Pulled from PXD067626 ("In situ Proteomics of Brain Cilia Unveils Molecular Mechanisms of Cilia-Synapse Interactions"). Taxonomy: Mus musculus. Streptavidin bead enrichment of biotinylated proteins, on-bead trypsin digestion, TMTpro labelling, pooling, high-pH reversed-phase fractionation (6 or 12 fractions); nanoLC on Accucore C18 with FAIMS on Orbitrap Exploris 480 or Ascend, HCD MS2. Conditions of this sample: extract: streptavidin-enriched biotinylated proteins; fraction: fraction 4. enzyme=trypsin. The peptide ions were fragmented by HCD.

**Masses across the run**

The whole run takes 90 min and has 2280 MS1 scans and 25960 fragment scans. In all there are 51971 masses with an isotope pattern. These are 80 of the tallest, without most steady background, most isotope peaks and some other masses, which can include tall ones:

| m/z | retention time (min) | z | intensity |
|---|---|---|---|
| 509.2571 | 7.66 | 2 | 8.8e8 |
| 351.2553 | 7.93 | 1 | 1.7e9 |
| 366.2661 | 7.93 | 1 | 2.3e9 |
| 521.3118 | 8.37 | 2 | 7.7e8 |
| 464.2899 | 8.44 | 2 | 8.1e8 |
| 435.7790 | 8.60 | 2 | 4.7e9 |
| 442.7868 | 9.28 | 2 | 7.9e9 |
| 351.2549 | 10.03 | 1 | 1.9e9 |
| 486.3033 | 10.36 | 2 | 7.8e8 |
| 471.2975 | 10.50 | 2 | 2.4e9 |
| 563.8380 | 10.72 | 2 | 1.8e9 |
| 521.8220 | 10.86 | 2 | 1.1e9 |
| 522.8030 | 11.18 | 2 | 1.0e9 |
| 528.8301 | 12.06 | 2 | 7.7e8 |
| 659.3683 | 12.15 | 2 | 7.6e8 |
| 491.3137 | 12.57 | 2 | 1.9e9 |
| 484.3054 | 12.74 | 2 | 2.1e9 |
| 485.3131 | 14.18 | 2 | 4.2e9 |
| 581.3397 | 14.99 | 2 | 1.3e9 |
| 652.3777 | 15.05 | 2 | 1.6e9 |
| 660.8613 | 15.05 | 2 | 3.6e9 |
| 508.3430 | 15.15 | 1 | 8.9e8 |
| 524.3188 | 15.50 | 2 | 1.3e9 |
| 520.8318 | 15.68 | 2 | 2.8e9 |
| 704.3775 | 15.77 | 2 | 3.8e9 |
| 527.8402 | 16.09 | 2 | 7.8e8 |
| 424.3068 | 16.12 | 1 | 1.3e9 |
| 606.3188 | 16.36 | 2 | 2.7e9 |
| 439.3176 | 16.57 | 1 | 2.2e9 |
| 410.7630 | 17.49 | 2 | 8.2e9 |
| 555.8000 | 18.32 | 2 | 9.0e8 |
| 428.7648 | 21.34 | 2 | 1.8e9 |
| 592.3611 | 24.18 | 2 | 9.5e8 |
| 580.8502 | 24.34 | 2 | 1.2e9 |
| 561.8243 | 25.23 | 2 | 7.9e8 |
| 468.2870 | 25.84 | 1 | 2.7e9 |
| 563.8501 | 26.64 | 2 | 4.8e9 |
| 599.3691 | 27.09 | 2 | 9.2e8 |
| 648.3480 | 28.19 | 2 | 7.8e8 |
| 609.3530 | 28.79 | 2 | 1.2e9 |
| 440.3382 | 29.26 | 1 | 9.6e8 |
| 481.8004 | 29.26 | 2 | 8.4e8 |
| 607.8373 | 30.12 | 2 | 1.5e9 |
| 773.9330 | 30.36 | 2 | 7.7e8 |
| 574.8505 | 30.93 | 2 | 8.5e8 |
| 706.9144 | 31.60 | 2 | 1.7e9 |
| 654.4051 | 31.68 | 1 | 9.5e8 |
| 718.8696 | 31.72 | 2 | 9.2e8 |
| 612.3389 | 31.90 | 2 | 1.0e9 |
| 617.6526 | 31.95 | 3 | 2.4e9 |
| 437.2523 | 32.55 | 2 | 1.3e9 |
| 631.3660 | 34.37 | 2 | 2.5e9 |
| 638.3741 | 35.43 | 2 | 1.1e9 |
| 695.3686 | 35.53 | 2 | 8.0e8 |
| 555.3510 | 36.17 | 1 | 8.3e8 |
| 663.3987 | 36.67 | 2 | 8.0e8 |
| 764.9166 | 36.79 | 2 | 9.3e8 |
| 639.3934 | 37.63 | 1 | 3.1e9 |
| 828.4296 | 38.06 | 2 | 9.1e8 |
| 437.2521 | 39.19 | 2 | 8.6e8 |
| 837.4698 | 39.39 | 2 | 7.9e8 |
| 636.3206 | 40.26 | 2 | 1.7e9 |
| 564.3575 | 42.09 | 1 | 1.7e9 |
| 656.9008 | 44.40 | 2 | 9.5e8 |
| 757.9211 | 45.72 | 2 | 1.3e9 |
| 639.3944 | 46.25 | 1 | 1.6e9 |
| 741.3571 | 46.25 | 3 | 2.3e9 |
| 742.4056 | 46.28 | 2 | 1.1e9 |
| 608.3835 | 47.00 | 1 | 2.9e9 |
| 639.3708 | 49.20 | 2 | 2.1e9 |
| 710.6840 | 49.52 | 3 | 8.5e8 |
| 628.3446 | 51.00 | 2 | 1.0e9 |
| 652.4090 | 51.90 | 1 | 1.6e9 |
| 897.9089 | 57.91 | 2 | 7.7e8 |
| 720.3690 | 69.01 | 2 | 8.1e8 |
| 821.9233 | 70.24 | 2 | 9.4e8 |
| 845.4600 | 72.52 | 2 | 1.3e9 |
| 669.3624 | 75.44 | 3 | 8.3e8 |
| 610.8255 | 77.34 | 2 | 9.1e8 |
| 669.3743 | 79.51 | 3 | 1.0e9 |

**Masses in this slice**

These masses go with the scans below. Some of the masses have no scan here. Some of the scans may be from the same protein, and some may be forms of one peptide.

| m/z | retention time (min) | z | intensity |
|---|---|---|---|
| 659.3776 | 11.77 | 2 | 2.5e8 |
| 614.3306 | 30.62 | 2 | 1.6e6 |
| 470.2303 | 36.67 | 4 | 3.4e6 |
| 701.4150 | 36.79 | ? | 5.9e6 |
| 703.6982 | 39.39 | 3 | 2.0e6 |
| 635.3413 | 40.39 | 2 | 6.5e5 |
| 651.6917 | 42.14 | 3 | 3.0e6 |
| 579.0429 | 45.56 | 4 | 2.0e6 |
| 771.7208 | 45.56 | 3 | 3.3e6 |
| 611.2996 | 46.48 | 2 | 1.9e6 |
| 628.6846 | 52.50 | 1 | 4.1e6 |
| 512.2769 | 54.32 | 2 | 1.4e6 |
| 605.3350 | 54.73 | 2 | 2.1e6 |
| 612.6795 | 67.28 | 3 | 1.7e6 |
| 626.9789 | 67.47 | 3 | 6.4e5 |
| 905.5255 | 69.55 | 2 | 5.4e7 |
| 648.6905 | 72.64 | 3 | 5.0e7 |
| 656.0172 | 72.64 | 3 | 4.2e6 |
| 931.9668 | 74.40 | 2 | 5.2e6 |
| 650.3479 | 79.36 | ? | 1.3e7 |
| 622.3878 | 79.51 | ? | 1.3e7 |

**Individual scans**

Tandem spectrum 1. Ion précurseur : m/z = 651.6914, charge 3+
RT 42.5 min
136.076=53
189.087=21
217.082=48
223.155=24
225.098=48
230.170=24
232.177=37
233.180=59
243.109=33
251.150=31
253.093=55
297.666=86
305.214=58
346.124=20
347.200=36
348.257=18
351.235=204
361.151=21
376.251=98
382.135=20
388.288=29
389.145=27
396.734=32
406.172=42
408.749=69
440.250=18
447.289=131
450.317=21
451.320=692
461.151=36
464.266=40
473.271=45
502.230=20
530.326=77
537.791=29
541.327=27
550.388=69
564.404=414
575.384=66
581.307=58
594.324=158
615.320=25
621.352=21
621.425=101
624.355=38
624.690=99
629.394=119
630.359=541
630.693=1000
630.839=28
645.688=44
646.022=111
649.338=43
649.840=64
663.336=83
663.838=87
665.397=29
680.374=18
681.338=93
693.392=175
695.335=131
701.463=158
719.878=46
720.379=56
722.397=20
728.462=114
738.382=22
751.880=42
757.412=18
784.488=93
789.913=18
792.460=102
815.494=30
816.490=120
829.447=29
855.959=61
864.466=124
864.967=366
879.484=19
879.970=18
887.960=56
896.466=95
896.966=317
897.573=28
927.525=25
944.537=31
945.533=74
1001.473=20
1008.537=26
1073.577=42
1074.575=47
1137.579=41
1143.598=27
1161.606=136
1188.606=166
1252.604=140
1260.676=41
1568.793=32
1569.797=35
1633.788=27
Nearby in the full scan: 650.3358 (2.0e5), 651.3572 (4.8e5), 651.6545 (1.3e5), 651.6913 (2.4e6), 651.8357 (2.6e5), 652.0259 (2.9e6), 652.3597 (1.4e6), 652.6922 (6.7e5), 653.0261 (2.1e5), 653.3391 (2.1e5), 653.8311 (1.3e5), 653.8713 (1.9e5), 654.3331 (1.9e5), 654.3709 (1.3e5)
Assignment: [TMTpro]-AAM[Oxidation]VVSEEDHLK[TMTpro] (very strong)
Peak assignments:
whole tag: 305.214
internal SEE: 346.124
a1: 348.257
y3 2+: 351.235
b1: 376.251
internal EDH: 382.135
y4 2+: 408.749
b2: 447.289
y1: 451.320
internal SEED: 461.151
y5-H2O 2+: 464.266
y5 2+: 473.271
b3-CH4SO: 530.326
y6 2+: 537.791
y2: 564.404
y7 2+: 581.307
b3: 594.324
b4-CH4SO: 629.394
prec-CH4SO 3+: 630.359
prec-CH4SO 3+ 13C: 630.693
y8 2+: 630.839
prec-H2O 3+: 645.688
prec-NH3 3+: 646.022
a4: 665.397
y9 2+: 680.374
b4: 693.392
b10 2+: 695.335
y3: 701.463
b5-CH4SO: 728.462
b11 2+: 751.880
b5: 792.460
b6-CH4SO: 815.494
y4: 816.490
y5-H2O: 927.525
b7-CH4SO: 944.537
y5: 945.533
b7: 1008.537
b8-CH4SO: 1073.577
y6: 1074.575
b8: 1137.579
y7-H2O: 1143.598
y7: 1161.606
b9-CH4SO: 1188.606
b9: 1252.604
y8: 1260.676

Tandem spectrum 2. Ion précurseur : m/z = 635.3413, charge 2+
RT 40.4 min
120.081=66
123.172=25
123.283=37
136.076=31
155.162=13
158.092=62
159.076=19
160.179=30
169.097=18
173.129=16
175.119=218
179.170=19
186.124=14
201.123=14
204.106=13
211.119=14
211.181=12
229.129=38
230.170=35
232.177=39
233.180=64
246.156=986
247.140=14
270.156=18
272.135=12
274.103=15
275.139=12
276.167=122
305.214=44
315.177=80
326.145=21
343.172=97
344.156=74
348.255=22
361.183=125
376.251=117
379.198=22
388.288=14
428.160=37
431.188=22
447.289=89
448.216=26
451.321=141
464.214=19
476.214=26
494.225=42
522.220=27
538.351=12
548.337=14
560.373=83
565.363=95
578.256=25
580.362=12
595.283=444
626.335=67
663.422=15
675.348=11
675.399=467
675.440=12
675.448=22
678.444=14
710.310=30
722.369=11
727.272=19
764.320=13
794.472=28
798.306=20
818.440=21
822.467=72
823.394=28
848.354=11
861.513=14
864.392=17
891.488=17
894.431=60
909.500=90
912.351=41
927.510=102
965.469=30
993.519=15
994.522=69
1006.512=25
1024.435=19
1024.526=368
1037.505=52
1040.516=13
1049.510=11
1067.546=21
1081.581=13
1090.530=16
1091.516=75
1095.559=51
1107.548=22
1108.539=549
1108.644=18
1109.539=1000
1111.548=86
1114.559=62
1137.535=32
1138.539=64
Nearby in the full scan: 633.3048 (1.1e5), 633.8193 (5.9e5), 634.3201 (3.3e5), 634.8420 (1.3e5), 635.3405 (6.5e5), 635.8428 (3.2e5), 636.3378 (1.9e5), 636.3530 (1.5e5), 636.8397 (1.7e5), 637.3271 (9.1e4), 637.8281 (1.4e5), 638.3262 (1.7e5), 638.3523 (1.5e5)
Assignment: [TMTpro]-AALDFSDAR (very strong)
Peak assignments:
immonium F: 120.081
y1-NH3: 158.092
y1: 175.119
y2-NH3: 229.129
y2: 246.156
internal SDA: 274.103
whole tag: 305.214
y3-H2O: 343.172
y3-NH3: 344.156
a1: 348.255
y3: 361.183
b1: 376.251
y4-NH3: 431.188
b2: 447.289
y4: 448.216
b3: 560.373
y5-NH3: 578.256
y5: 595.283
prec-H2O 2+: 626.335
b4: 675.399
y6: 710.310
a5: 794.472
b5: 822.467
y7: 823.394
b6-H2O: 891.488
y8: 894.431
b6: 909.500
b7-H2O: 1006.512
b7: 1024.526
b8: 1095.559

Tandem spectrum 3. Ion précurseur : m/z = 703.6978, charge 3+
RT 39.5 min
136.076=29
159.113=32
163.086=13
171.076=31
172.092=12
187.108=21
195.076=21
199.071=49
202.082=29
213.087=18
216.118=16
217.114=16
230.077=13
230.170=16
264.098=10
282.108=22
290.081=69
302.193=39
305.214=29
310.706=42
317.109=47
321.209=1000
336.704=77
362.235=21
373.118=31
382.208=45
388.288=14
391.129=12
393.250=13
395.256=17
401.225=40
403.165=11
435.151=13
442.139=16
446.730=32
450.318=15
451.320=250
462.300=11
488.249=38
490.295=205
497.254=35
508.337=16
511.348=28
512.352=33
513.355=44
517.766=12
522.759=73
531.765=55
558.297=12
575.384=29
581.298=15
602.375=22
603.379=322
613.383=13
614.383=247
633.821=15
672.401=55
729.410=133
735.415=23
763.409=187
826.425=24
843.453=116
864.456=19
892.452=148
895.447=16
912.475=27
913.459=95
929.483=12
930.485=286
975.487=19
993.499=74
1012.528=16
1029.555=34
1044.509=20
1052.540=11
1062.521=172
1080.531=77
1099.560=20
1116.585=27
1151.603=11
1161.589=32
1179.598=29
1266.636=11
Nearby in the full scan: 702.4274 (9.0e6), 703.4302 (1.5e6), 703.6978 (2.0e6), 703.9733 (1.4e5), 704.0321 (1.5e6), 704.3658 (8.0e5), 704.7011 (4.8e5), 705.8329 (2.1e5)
Assignment: [TMTpro]-GQLC[Carbamidomethyl]ETSVSNDYK[TMTpro] (very strong)
Peak assignments:
immonium Y: 136.076
internal SV-CO: 159.113
internal SV: 187.108
internal SN: 202.082
internal ND: 230.077
internal C[Carbamidomethyl]E: 290.081
whole tag: 305.214
internal SND: 317.109
b1: 362.235
internal C[Carbamidomethyl]ET-H2O: 373.118
internal C[Carbamidomethyl]ET: 391.129
internal LC[Carbamidomethyl]E: 403.165
y1: 451.320
a2: 462.300
b2: 490.295
a3: 575.384
b3: 603.379
y2: 614.383
y3: 729.410
a4: 735.415
b4: 763.409
y4-NH3: 826.425
y4: 843.453
a5: 864.456
b5: 892.452
y5-H2O: 912.475
y5-NH3: 913.459
y5: 930.485
b6-H2O: 975.487
b6: 993.499
y6-NH3: 1012.528
y6: 1029.555
a7: 1052.540
b7-H2O: 1062.521
b7: 1080.531
y7-NH3: 1099.560
y7: 1116.585
a8: 1151.603
b8-H2O: 1161.589
b8: 1179.598
b9: 1266.636

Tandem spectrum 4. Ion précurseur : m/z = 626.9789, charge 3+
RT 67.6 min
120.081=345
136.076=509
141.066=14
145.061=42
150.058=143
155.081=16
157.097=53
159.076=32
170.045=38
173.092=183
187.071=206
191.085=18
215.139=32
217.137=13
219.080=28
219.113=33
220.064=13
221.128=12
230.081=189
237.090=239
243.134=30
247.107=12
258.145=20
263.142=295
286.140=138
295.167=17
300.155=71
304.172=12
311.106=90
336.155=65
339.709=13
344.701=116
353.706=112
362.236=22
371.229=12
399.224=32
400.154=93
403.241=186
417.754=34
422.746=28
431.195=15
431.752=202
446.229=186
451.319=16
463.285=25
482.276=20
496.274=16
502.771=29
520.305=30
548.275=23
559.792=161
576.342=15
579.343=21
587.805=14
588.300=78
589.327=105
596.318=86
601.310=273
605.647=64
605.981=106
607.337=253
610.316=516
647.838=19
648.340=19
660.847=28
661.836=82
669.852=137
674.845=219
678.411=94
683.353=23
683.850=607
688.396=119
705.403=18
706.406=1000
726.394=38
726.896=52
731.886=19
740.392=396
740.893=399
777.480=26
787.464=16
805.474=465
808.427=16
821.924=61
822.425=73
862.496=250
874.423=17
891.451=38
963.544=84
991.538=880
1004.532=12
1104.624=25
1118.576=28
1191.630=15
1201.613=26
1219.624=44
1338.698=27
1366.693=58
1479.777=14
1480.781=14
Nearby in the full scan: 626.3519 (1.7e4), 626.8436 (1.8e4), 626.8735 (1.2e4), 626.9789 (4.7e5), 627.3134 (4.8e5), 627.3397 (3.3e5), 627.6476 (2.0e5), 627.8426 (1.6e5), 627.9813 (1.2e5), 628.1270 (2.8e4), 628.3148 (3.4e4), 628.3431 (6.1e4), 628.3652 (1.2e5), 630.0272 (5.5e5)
Assignment: [TMTpro]-RDEADINTFIYM[Oxidation]A (very strong)
Peak assignments:
immonium F: 120.081
immonium Y: 136.076
y2-CH4SO: 173.092
y2-H2O: 219.080
y2: 237.090
internal ADI: 300.155
y3-CH4SO: 336.155
y3: 400.154
b5 2+: 446.229
b6 2+: 502.771
b7 2+: 559.792
b2: 576.342
b8-H2O 2+: 601.310
prec-CH4SO 3+: 605.647
prec-CH4SO 3+ 13C: 605.981
b8 2+: 610.316
b9-H2O 2+: 674.845
b9 2+: 683.850
b10 2+: 740.392
b10 2+ 13C: 740.893
b11 2+: 821.924
b11 2+ 13C: 822.425
b5-NH3: 874.423
b5: 891.451
b6: 1004.532
b7: 1118.576
a8: 1191.630
b8-H2O: 1201.613
b8: 1219.624
a9: 1338.698
b9: 1366.693
b10: 1479.777
b10 13C: 1480.781

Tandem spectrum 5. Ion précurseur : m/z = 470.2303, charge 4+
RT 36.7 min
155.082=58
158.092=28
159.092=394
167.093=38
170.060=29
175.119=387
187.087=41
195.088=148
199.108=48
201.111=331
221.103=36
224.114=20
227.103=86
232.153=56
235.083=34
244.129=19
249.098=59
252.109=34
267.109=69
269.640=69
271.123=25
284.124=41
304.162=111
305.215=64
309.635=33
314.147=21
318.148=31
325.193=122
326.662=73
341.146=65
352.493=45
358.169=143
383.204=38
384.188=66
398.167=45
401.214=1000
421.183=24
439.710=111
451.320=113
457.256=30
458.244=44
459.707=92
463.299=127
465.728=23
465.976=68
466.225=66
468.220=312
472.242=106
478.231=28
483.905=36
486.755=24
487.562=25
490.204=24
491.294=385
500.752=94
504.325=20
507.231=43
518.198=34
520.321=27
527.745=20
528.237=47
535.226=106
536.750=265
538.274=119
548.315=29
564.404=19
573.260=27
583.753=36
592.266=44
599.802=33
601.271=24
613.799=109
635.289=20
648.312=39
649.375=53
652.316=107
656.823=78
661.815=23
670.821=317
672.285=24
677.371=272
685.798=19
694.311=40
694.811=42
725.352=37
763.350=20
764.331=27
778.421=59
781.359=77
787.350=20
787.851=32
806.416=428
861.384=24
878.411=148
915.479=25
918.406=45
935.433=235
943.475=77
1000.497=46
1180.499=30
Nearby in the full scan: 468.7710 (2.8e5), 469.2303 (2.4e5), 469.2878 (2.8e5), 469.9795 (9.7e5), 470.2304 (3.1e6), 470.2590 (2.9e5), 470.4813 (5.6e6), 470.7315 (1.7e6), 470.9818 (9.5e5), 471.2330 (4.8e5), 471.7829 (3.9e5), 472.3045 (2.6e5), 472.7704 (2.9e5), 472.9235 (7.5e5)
Assignment: [TMTpro]-WWEHGPENHPER (very strong)
Peak assignments:
internal GP: 155.082
y1-NH3: 158.092
immonium W: 159.092
internal HG-CO: 167.093
y1: 175.119
internal HG: 195.088
internal PE-CO: 199.108
y3 2+: 201.111
internal NH-CO: 224.114
internal PE: 227.103
internal EH-H2O: 249.098
internal NH: 252.109
internal EH: 267.109
y4 2+: 269.640
internal GPE: 284.124
y2: 304.162
whole tag: 305.215
y5-NH3 2+: 318.148
y5 2+: 326.662
internal PEN: 341.146
y9 3+: 358.169
y3-H2O: 383.204
y3-NH3: 384.188
internal GPEN: 398.167
y3: 401.214
internal EHGP: 421.183
y7 2+: 439.710
y8-NH3 2+: 459.707
a1: 463.299
prec-H2O 4+: 465.728
prec-NH3 4+: 465.976
prec-NH3 4+ 13C: 466.225
y8 2+: 468.220
b4 2+: 472.242
b1: 491.294
b5 2+: 500.752
y9-H2O 2+: 527.745
y9-NH3 2+: 528.237
y9 2+: 536.750
y4: 538.274
y10-H2O 2+: 592.266
y10 2+: 601.271
b7 2+: 613.799
y5-NH3: 635.289
a2: 649.375
y5: 652.316
b8-H2O 2+: 661.815
b8 2+: 670.821
b2: 677.371
y11-NH3 2+: 685.798
y11 2+: 694.311
y11 2+ 13C: 694.811
y6-H2O: 763.350
y6-NH3: 764.331
a3: 778.421
y6: 781.359
b3: 806.416
y7-NH3: 861.384
y7: 878.411
a4: 915.479
y8-NH3: 918.406
y8: 935.433
b4: 943.475
b5: 1000.497

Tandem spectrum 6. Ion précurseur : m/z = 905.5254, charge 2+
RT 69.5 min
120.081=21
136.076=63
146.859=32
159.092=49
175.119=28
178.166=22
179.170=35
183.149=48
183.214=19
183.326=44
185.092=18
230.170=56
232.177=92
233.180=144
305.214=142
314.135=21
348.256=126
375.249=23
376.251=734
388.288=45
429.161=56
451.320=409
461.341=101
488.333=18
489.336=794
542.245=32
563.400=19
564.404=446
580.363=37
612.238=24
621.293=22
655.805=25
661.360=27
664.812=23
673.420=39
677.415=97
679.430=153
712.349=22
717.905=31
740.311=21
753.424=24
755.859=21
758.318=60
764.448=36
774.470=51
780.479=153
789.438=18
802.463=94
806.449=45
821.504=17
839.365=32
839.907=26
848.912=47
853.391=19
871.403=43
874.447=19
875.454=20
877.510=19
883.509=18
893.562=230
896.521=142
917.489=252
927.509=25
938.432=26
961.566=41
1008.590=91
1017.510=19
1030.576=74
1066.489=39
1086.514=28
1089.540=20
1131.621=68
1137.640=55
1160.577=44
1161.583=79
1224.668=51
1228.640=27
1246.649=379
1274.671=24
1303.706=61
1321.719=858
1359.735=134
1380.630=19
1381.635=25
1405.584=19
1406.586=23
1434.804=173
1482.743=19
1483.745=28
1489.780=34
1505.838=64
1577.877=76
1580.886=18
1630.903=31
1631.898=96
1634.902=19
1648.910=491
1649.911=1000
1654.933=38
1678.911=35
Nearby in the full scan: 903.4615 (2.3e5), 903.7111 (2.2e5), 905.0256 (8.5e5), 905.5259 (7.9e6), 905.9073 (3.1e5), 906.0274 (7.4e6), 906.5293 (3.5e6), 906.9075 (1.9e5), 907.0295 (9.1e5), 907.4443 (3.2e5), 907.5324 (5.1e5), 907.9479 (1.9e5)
Assignment: [TMTpro]-ALPSEDLTDLK[TMTpro] (very strong)
Peak assignments:
internal PS: 185.092
whole tag: 305.214
internal PSE: 314.135
a1: 348.256
b1: 376.251
internal PSED: 429.161
y1: 451.320
a2: 461.341
b2: 489.336
internal PSEDL: 542.245
y2: 564.404
y9 2+: 661.360
b4: 673.420
y3: 679.430
y10 2+: 717.905
a5: 774.470
y4: 780.479
b5: 802.463
y5: 893.562
prec-H2O 2+: 896.521
b6: 917.489
y6: 1008.590
b7: 1030.576
b8: 1131.621
y7: 1137.640
y8: 1224.668
b9-H2O: 1228.640
b9: 1246.649
y9-H2O: 1303.706
y9: 1321.719
b10: 1359.735
y10: 1434.804

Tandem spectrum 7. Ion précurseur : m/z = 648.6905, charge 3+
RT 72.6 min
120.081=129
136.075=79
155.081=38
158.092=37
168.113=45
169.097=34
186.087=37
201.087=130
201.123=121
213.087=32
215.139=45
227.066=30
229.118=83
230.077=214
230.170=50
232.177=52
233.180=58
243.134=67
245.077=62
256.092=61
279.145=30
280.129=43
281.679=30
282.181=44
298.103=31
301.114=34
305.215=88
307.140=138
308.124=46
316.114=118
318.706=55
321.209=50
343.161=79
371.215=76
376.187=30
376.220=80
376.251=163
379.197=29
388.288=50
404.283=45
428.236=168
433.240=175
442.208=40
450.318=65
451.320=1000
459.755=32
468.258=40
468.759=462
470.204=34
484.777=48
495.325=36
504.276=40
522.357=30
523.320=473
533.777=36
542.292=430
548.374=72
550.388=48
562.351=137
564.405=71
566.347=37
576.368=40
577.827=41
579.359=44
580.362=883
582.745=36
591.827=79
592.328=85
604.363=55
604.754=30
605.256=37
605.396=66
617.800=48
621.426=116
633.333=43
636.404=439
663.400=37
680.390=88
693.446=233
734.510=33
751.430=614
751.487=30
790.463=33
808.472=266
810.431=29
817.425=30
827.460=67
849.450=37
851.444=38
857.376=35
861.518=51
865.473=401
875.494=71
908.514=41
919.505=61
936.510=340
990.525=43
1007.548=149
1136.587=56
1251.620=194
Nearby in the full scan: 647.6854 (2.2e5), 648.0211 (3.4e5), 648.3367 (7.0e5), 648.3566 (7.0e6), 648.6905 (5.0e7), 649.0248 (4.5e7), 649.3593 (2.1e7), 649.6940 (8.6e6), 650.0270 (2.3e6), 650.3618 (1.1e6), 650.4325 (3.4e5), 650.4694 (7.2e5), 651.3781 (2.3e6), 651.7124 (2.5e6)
Assignment: [TMTpro]-AFLDNAAEDLEK[TMTpro] (very strong)
Peak assignments:
immonium F: 120.081
internal NA-CO: 158.092
internal NA: 186.087
internal AE: 201.087
internal LD-CO: 201.123
internal LE-CO: 215.139
internal ED-H2O: 227.066
internal LD: 229.118
internal DN: 230.077
internal LE: 243.134
internal ED: 245.077
y2-H2O 2+: 281.679
internal AED-H2O: 298.103
internal DNA: 301.114
whole tag: 305.215
internal AED: 316.114
internal LDN: 343.161
internal FLD: 376.187
b1: 376.251
y1: 451.320
a2: 495.325
b2: 523.320
y2-H2O: 562.351
y2: 580.362
b3: 636.404
y3: 693.446
b4: 751.430
y4-H2O: 790.463
y4: 808.472
b5: 865.473
a6: 908.514
y5-H2O: 919.505
b6: 936.510
b7-NH3: 990.525
b7: 1007.548
b8: 1136.587
b9: 1251.620

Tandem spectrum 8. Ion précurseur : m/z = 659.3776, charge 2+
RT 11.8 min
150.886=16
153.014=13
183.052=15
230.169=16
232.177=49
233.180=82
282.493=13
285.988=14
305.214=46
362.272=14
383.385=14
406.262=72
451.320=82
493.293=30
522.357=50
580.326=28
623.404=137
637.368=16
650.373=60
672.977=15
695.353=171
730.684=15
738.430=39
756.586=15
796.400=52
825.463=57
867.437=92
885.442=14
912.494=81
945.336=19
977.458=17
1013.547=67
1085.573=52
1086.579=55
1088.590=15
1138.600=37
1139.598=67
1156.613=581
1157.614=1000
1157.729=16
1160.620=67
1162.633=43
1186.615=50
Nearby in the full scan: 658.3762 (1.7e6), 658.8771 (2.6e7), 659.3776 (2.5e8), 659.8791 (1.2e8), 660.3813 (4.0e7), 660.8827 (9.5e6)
Assignment: [TMTpro]-TSSDTAK[TMTpro] (very strong)
Peak assignments:
whole tag: 305.214
b1: 406.262
y1: 451.320
b2: 493.293
y2: 522.357
b3: 580.326
y3: 623.404
prec-H2O 2+: 650.373
b4: 695.353
y4: 738.430
b5: 796.400
y5: 825.463
b6: 867.437
y6: 912.494

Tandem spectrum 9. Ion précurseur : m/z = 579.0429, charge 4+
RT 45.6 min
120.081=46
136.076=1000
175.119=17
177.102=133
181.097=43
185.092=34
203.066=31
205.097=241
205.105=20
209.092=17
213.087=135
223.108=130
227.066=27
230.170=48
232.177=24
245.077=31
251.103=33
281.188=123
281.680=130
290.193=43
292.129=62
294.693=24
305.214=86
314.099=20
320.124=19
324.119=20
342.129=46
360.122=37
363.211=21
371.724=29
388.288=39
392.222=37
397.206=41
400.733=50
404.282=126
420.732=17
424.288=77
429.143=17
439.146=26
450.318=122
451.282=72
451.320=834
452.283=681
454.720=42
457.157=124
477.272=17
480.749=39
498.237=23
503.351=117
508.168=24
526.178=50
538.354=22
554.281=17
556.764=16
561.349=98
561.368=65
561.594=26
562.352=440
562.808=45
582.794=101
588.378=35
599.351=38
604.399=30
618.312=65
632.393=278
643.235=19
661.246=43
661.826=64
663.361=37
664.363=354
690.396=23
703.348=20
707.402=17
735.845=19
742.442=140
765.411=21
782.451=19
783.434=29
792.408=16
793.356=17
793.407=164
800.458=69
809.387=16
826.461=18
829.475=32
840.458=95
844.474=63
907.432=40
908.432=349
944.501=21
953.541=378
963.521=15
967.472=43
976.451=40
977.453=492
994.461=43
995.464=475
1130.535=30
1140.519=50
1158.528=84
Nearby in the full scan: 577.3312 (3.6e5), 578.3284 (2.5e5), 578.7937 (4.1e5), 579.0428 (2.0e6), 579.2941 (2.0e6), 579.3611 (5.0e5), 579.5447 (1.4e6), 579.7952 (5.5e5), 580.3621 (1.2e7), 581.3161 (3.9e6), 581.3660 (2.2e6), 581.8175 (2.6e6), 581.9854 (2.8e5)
Assignment: [TMTpro]-VVEPDM[Oxidation]SAGFC[Carbamidomethyl]PDHK[TMTpro] (very strong)
Peak assignments:
immonium F: 120.081
y2 2+: 294.693
whole tag: 305.214
internal EPD-H2O: 324.119
internal EPD: 342.129
internal PDM[Oxidation]: 360.122
y4-NH3 2+: 392.222
y4 2+: 400.733
b1: 404.282
y1: 451.320
y5 2+: 480.749
b2: 503.351
y6 2+: 554.281
y7 2+: 582.794
y2: 588.378
a3: 604.399
y8 2+: 618.312
b3: 632.393
y9 2+: 661.826
y4-H2O: 782.451
y4-NH3: 783.434
y4: 800.458
b5-H2O: 826.461
b5: 844.474

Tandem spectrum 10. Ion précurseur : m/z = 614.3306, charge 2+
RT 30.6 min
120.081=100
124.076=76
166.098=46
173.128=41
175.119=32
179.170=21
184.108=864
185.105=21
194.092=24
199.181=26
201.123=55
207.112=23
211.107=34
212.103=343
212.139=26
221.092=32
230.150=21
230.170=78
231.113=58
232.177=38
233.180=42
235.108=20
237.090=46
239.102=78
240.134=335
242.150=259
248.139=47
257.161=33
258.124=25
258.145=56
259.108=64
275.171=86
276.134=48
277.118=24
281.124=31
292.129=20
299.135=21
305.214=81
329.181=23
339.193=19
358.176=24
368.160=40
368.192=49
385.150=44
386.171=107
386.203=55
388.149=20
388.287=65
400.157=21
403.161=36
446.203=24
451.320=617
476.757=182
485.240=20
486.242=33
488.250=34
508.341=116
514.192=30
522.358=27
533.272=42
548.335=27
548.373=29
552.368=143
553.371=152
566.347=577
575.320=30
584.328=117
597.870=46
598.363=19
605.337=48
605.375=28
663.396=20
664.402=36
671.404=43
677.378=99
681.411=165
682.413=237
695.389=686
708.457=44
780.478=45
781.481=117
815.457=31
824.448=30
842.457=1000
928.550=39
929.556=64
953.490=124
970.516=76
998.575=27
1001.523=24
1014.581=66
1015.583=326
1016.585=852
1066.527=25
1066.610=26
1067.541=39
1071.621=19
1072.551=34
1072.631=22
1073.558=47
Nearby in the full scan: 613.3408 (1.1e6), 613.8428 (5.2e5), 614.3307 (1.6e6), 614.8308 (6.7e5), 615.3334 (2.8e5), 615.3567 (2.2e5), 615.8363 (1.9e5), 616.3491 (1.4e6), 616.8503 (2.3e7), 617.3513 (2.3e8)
Assignment: GSLQFEDK[TMTpro] (very strong)
Peak assignments:
immonium F: 120.081
a3: 230.150
b3-H2O: 240.134
b3: 258.145
whole tag: 305.214
internal SLQ: 329.181
b4-H2O: 368.192
b4: 386.203
y1: 451.320
y5-H2O 2+: 476.757
b5: 533.272
y2-H2O: 548.335
y2: 566.347
y3-H2O: 677.378
y3: 695.389
y4-H2O: 824.448
y4: 842.457
y5-NH3: 953.490
y5: 970.516

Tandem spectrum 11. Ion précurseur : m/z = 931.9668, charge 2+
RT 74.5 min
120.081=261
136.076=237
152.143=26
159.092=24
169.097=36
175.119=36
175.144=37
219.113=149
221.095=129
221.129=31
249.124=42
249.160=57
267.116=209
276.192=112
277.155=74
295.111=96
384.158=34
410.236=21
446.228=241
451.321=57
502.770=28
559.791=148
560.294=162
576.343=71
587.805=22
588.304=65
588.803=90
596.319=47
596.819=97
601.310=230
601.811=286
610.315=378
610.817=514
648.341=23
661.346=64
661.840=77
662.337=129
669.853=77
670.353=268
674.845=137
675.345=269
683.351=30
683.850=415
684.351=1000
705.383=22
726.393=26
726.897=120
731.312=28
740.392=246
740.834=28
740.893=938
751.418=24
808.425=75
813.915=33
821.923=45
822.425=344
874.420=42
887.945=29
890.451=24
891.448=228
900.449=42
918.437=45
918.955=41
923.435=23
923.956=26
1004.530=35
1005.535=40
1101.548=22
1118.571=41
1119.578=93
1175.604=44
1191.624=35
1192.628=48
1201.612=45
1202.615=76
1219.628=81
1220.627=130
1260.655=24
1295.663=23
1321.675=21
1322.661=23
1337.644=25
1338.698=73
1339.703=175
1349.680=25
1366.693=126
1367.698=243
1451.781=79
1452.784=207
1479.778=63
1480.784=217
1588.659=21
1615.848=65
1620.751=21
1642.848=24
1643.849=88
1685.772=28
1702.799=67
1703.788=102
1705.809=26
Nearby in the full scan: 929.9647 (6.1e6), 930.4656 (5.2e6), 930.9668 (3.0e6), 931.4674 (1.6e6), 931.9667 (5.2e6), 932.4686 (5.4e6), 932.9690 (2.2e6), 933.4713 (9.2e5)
Against scan 4, this peptide measures about 16.00 Da lighter. Recurring here: scan 4's b7 2+, b8, b8 2+, b9, b9 2+, b10, b10 2+ and b11 2+. Shifted by that mass: that scan's y2 to 221.095, y3 to 384.158.
Assignment: [TMTpro]-RDEADINTFIYMA (very strong)
Peak assignments:
immonium F: 120.081
immonium Y: 136.076
y2: 221.095
y3: 384.158
b6 2+: 502.770
b7 2+: 559.791
b7 2+ 13C: 560.294
b2: 576.343
b8-H2O 2+: 601.310
b8-H2O 2+ 13C: 601.811
b8 2+: 610.315
b8 2+ 13C: 610.817
b9-H2O 2+: 674.845
b9 2+: 683.850
b3: 705.383
b10 2+: 740.392
b11 2+: 821.923
b5-NH3: 874.420
b5: 891.448
b6: 1004.530
b6 13C: 1005.535
b7-NH3: 1101.548
b7: 1118.571
a8: 1191.624
a8 13C: 1192.628
b8-H2O: 1201.612
b8: 1219.628
a9: 1338.698
b9: 1366.693
a10: 1451.781
b10: 1479.778
b11: 1642.848

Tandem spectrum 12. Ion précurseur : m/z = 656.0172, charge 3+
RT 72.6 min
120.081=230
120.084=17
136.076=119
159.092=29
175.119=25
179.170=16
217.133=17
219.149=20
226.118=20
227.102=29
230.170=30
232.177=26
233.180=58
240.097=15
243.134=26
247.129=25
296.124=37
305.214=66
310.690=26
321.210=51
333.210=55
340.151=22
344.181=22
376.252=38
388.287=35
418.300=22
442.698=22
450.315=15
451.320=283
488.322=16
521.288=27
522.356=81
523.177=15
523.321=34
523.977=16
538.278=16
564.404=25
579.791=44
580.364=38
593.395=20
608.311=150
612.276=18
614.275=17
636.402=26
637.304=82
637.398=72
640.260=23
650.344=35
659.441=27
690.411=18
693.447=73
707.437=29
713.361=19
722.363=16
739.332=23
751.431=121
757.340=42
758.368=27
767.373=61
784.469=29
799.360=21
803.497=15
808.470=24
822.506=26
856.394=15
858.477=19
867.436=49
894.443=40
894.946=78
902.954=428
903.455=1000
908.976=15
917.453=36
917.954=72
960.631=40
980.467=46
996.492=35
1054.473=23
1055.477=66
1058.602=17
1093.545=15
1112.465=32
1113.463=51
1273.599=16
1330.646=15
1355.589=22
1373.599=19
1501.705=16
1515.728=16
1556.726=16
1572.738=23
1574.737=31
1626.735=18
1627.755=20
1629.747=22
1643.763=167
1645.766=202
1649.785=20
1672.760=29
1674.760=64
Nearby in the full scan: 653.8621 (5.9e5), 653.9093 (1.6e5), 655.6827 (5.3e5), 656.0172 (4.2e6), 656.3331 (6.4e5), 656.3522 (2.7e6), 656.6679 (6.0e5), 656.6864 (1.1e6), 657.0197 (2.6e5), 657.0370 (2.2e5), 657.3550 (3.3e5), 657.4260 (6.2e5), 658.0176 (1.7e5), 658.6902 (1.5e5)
Compared with scan 7, the neutral mass is about 21.98 Da heavier. The peaks in common include that scan's b1, b2, b3, b4, y1, y2, y3 and y4. Shifted by that mass: that scan's b9 to 1273.599.
Assignment: [TMTpro]-AFLDNAAEDLEK[TMTpro] with a sodium ion in place of a proton (+21.982 Da); the site is not settled (strong)
Peak assignments:
immonium F: 120.081
whole tag: 305.214
b1: 376.252
y1: 451.320
b2: 523.321
y2: 580.364
y8 2+: 608.311
b3: 636.402
prec-NH3 3+: 650.344
y3: 693.447
y10-H2O 2+: 713.361
y10 2+: 722.363
b4: 751.431
y4: 808.470
b9: 1273.599
y9: 1330.646
b11: 1515.728

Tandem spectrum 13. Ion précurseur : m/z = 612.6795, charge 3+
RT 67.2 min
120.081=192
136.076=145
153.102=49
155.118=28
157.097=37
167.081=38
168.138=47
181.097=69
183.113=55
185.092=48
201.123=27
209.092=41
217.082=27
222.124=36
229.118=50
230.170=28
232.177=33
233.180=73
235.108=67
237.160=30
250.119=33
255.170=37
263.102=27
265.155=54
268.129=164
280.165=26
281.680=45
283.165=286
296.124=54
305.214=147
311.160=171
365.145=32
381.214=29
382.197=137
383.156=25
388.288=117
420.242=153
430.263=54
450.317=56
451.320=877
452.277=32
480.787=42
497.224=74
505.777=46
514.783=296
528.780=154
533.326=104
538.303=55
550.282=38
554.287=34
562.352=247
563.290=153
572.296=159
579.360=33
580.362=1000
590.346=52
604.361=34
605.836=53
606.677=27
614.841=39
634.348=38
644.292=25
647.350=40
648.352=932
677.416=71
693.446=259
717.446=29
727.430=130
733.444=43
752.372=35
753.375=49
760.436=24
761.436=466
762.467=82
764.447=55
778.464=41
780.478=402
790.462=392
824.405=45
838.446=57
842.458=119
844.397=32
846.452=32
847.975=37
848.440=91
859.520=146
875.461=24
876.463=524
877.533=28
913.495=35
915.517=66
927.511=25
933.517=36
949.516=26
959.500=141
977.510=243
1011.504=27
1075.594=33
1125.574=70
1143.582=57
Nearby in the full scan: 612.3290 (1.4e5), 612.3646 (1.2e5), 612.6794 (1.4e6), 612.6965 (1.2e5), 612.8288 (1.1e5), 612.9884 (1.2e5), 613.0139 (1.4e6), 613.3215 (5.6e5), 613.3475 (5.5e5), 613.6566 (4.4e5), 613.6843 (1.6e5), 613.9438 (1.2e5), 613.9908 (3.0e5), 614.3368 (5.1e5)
Assignment: [TMTpro]-DLDLDTPS[Dehydrated]IEK[TMTpro] (weak) / [TMTpro]-DLDLDT[Dehydrated]PSIEK[TMTpro] (very weak)
Positional isomers that this scan does not fully resolve.
Peak assignments, taking the likeliest candidate:
internal S[Dehydrated]I-CO: 155.118
internal PS[Dehydrated]: 167.081
internal S[Dehydrated]I: 183.113
internal LD-CO: 201.123
internal DT: 217.082
internal LD: 229.118
internal TPS[Dehydrated]-H2O: 250.119
internal TPS[Dehydrated]: 268.129
internal PS[Dehydrated]I: 280.165
y2-H2O 2+: 281.680
whole tag: 305.214
internal TPS[Dehydrated]I: 381.214
internal DTPS[Dehydrated]: 383.156
b1: 420.242
y5 2+: 430.263
y1: 451.320
y6 2+: 480.787
b2: 533.326
y7 2+: 538.303
y2-H2O: 562.352
y2: 580.362
prec-H2O 3+: 606.677
b3: 648.352
y3: 693.446
a4: 733.444
b4: 761.436
y4: 762.467
y5: 859.520
b5: 876.463
a6: 949.516
b6-H2O: 959.500
b6: 977.510
y7: 1075.594
b8-H2O: 1125.574
b8: 1143.582

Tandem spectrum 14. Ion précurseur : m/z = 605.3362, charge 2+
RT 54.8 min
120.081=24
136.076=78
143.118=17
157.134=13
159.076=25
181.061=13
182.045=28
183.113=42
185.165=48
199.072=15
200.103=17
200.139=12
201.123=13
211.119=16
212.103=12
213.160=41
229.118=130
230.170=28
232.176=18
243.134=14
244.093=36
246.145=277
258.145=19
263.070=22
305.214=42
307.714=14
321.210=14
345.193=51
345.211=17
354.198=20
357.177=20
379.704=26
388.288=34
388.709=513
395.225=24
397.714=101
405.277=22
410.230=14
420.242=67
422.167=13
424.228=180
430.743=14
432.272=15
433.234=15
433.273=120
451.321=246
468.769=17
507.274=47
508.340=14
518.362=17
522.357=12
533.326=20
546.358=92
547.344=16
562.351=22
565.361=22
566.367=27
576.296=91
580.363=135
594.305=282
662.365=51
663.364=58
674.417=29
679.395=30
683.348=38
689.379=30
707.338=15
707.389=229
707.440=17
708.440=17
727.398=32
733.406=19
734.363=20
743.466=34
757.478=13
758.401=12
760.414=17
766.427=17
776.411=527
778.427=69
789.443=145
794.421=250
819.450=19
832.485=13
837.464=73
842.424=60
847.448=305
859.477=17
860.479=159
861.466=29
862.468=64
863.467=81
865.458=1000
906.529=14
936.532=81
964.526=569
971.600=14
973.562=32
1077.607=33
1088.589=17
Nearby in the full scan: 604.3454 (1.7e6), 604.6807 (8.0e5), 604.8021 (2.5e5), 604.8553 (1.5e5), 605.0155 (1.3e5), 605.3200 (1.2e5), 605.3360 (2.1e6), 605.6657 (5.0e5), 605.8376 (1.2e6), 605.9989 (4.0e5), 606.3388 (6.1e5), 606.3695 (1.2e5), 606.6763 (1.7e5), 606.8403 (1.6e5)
Assignment: [TMTpro]-DSSLSAVLN (very strong)
Peak assignments:
internal SA: 159.076
internal SL-H2O: 183.113
internal VL-CO: 185.165
internal SL: 201.123
internal VL: 213.160
y2-NH3: 229.118
y2: 246.145
internal SAV: 258.145
whole tag: 305.214
y3: 345.211
b1: 420.242
b2: 507.274
b3-H2O: 576.296
b3: 594.305
a4: 679.395
b4-H2O: 689.379
b4: 707.389
a5: 766.427
b5-H2O: 776.411
b5: 794.421
a6: 837.464
b6-H2O: 847.448
b6: 865.458
a7: 936.532
b7: 964.526
b8: 1077.607

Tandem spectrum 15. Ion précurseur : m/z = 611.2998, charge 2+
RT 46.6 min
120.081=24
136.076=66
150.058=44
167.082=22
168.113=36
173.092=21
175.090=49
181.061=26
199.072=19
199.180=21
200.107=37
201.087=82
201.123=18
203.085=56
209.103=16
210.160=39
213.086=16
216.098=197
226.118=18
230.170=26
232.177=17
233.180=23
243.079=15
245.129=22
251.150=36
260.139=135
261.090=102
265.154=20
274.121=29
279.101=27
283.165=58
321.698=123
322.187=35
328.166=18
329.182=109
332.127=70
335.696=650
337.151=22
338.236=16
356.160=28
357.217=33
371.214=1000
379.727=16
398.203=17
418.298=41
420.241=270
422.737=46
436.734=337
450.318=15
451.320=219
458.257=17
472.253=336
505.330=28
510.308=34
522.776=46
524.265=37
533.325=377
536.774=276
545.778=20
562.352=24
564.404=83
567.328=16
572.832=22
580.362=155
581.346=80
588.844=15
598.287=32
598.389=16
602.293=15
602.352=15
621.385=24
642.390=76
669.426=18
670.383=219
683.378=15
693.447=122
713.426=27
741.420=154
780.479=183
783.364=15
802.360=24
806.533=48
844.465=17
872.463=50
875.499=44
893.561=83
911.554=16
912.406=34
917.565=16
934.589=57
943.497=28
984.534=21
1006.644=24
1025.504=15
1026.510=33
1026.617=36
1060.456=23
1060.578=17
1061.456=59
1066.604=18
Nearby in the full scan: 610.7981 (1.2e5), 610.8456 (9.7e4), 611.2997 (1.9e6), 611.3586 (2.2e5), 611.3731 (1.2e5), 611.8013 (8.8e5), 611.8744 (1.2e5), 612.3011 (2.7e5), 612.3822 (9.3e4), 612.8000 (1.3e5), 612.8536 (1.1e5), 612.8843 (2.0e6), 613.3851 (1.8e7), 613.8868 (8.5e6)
Assignment: [TMTpro]-DLHAMAEM (very strong)
Peak assignments:
y1: 150.058
internal AE-CO: 173.092
internal AM-CO: 175.090
internal AE: 201.087
internal AM: 203.085
internal HA: 209.103
internal LH: 251.150
y2-H2O: 261.090
internal AMA: 274.121
y2: 279.101
internal LHA: 322.187
y3-H2O: 332.127
b4 2+: 371.214
b1: 420.241
b5 2+: 436.734
b6 2+: 472.253
a2: 505.330
b2: 533.325
b7 2+: 536.774
prec-H2O 2+: 602.293
a3: 642.390
b3: 670.383
a4: 713.426
b4: 741.420
y7: 802.360
a5: 844.465
b5: 872.463
b6: 943.497

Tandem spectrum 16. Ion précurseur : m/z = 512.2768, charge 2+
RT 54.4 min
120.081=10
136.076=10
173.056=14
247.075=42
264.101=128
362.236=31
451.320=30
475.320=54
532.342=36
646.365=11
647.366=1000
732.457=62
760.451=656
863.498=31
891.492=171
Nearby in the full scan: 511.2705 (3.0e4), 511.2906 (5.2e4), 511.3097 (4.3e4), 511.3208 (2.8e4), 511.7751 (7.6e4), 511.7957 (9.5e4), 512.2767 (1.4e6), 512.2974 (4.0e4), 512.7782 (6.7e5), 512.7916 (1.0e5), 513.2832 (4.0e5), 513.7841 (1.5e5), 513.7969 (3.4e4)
Assignment: [TMTpro]-GLGDIMN (very strong)
Peak assignments:
internal GD: 173.056
y2-NH3: 247.075
y2: 264.101
b1: 362.236
b2: 475.320
b3: 532.342
b4: 647.366
a5: 732.457
b5: 760.451
a6: 863.498
b6: 891.492

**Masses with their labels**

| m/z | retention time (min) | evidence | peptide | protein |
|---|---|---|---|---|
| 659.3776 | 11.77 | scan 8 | [TMTpro]-TSSDTAK[TMTpro] | Ryr2 |
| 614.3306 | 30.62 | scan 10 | GSLQFEDK[TMTpro] | Cul5 |
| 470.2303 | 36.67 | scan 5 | [TMTpro]-WWEHGPENHPER | Ryr2 |
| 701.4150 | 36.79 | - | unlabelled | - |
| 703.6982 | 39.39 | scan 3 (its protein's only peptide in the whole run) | [TMTpro]-GQLC[Carbamidomethyl]ETSVSNDYK[TMTpro] | Prmt8 (rests on one peptide) |
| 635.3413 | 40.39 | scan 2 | [TMTpro]-AALDFSDAR | Ryr2 |
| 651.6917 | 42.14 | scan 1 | [TMTpro]-AAM[Oxidation]VVSEEDHLK[TMTpro] | Ryr2 |
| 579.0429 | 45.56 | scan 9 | [TMTpro]-VVEPDM[Oxidation]SAGFC[Carbamidomethyl]PDHK[TMTpro] | Ryr2 |
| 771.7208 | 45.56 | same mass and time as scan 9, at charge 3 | [TMTpro]-VVEPDM[Oxidation]SAGFC[Carbamidomethyl]PDHK[TMTpro] | Ryr2 |
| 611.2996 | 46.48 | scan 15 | [TMTpro]-DLHAMAEM | Ryr2 |
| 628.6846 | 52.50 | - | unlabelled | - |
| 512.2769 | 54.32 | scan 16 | [TMTpro]-GLGDIMN | Ryr2 (or a close relative) |
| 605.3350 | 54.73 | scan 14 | [TMTpro]-DSSLSAVLN | Ryr2 |
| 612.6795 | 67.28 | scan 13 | [TMTpro]-DLDLDTPS[Dehydrated]IEK[TMTpro] (only a guess) | Ryr2, if the peptide is right |
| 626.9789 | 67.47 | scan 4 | [TMTpro]-RDEADINTFIYM[Oxidation]A | Cul5 |
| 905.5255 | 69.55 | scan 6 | [TMTpro]-ALPSEDLTDLK[TMTpro] | Ryr2 |
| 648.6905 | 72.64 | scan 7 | [TMTpro]-AFLDNAAEDLEK[TMTpro] | Ryr2 |
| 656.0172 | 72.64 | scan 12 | [TMTpro]-AFLDNAAEDLEK[TMTpro] + a sodium ion in place of a proton (+21.982 Da) (site open) | Ryr2 |
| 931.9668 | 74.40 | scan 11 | [TMTpro]-RDEADINTFIYMA | Cul5 |
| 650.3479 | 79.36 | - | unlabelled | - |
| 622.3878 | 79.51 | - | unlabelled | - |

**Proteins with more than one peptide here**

- Scans 1, 2, 5, 6, 7, 8, 9, 12, 14, 15 and 16: 10 peptides of Ryanodine receptor 2 (Ryr2, E9Q401). These scans cover residues 2144-2150, 2450-2464, 2835-2842, 3058-3069, 3248-3259, 3329-3340, 4356-4366, 4535-4541, 4674-4682 and 4690-4698 of its 4966 residues. 1 of the peptides could also come from a close relative. Scan 13 may belong here too.
- Scans 4, 10 and 11: 2 peptides of Cullin-5 (Cul5, Q9D5V5). These scans cover residues 11-18 and 768-780 of its 780 residues.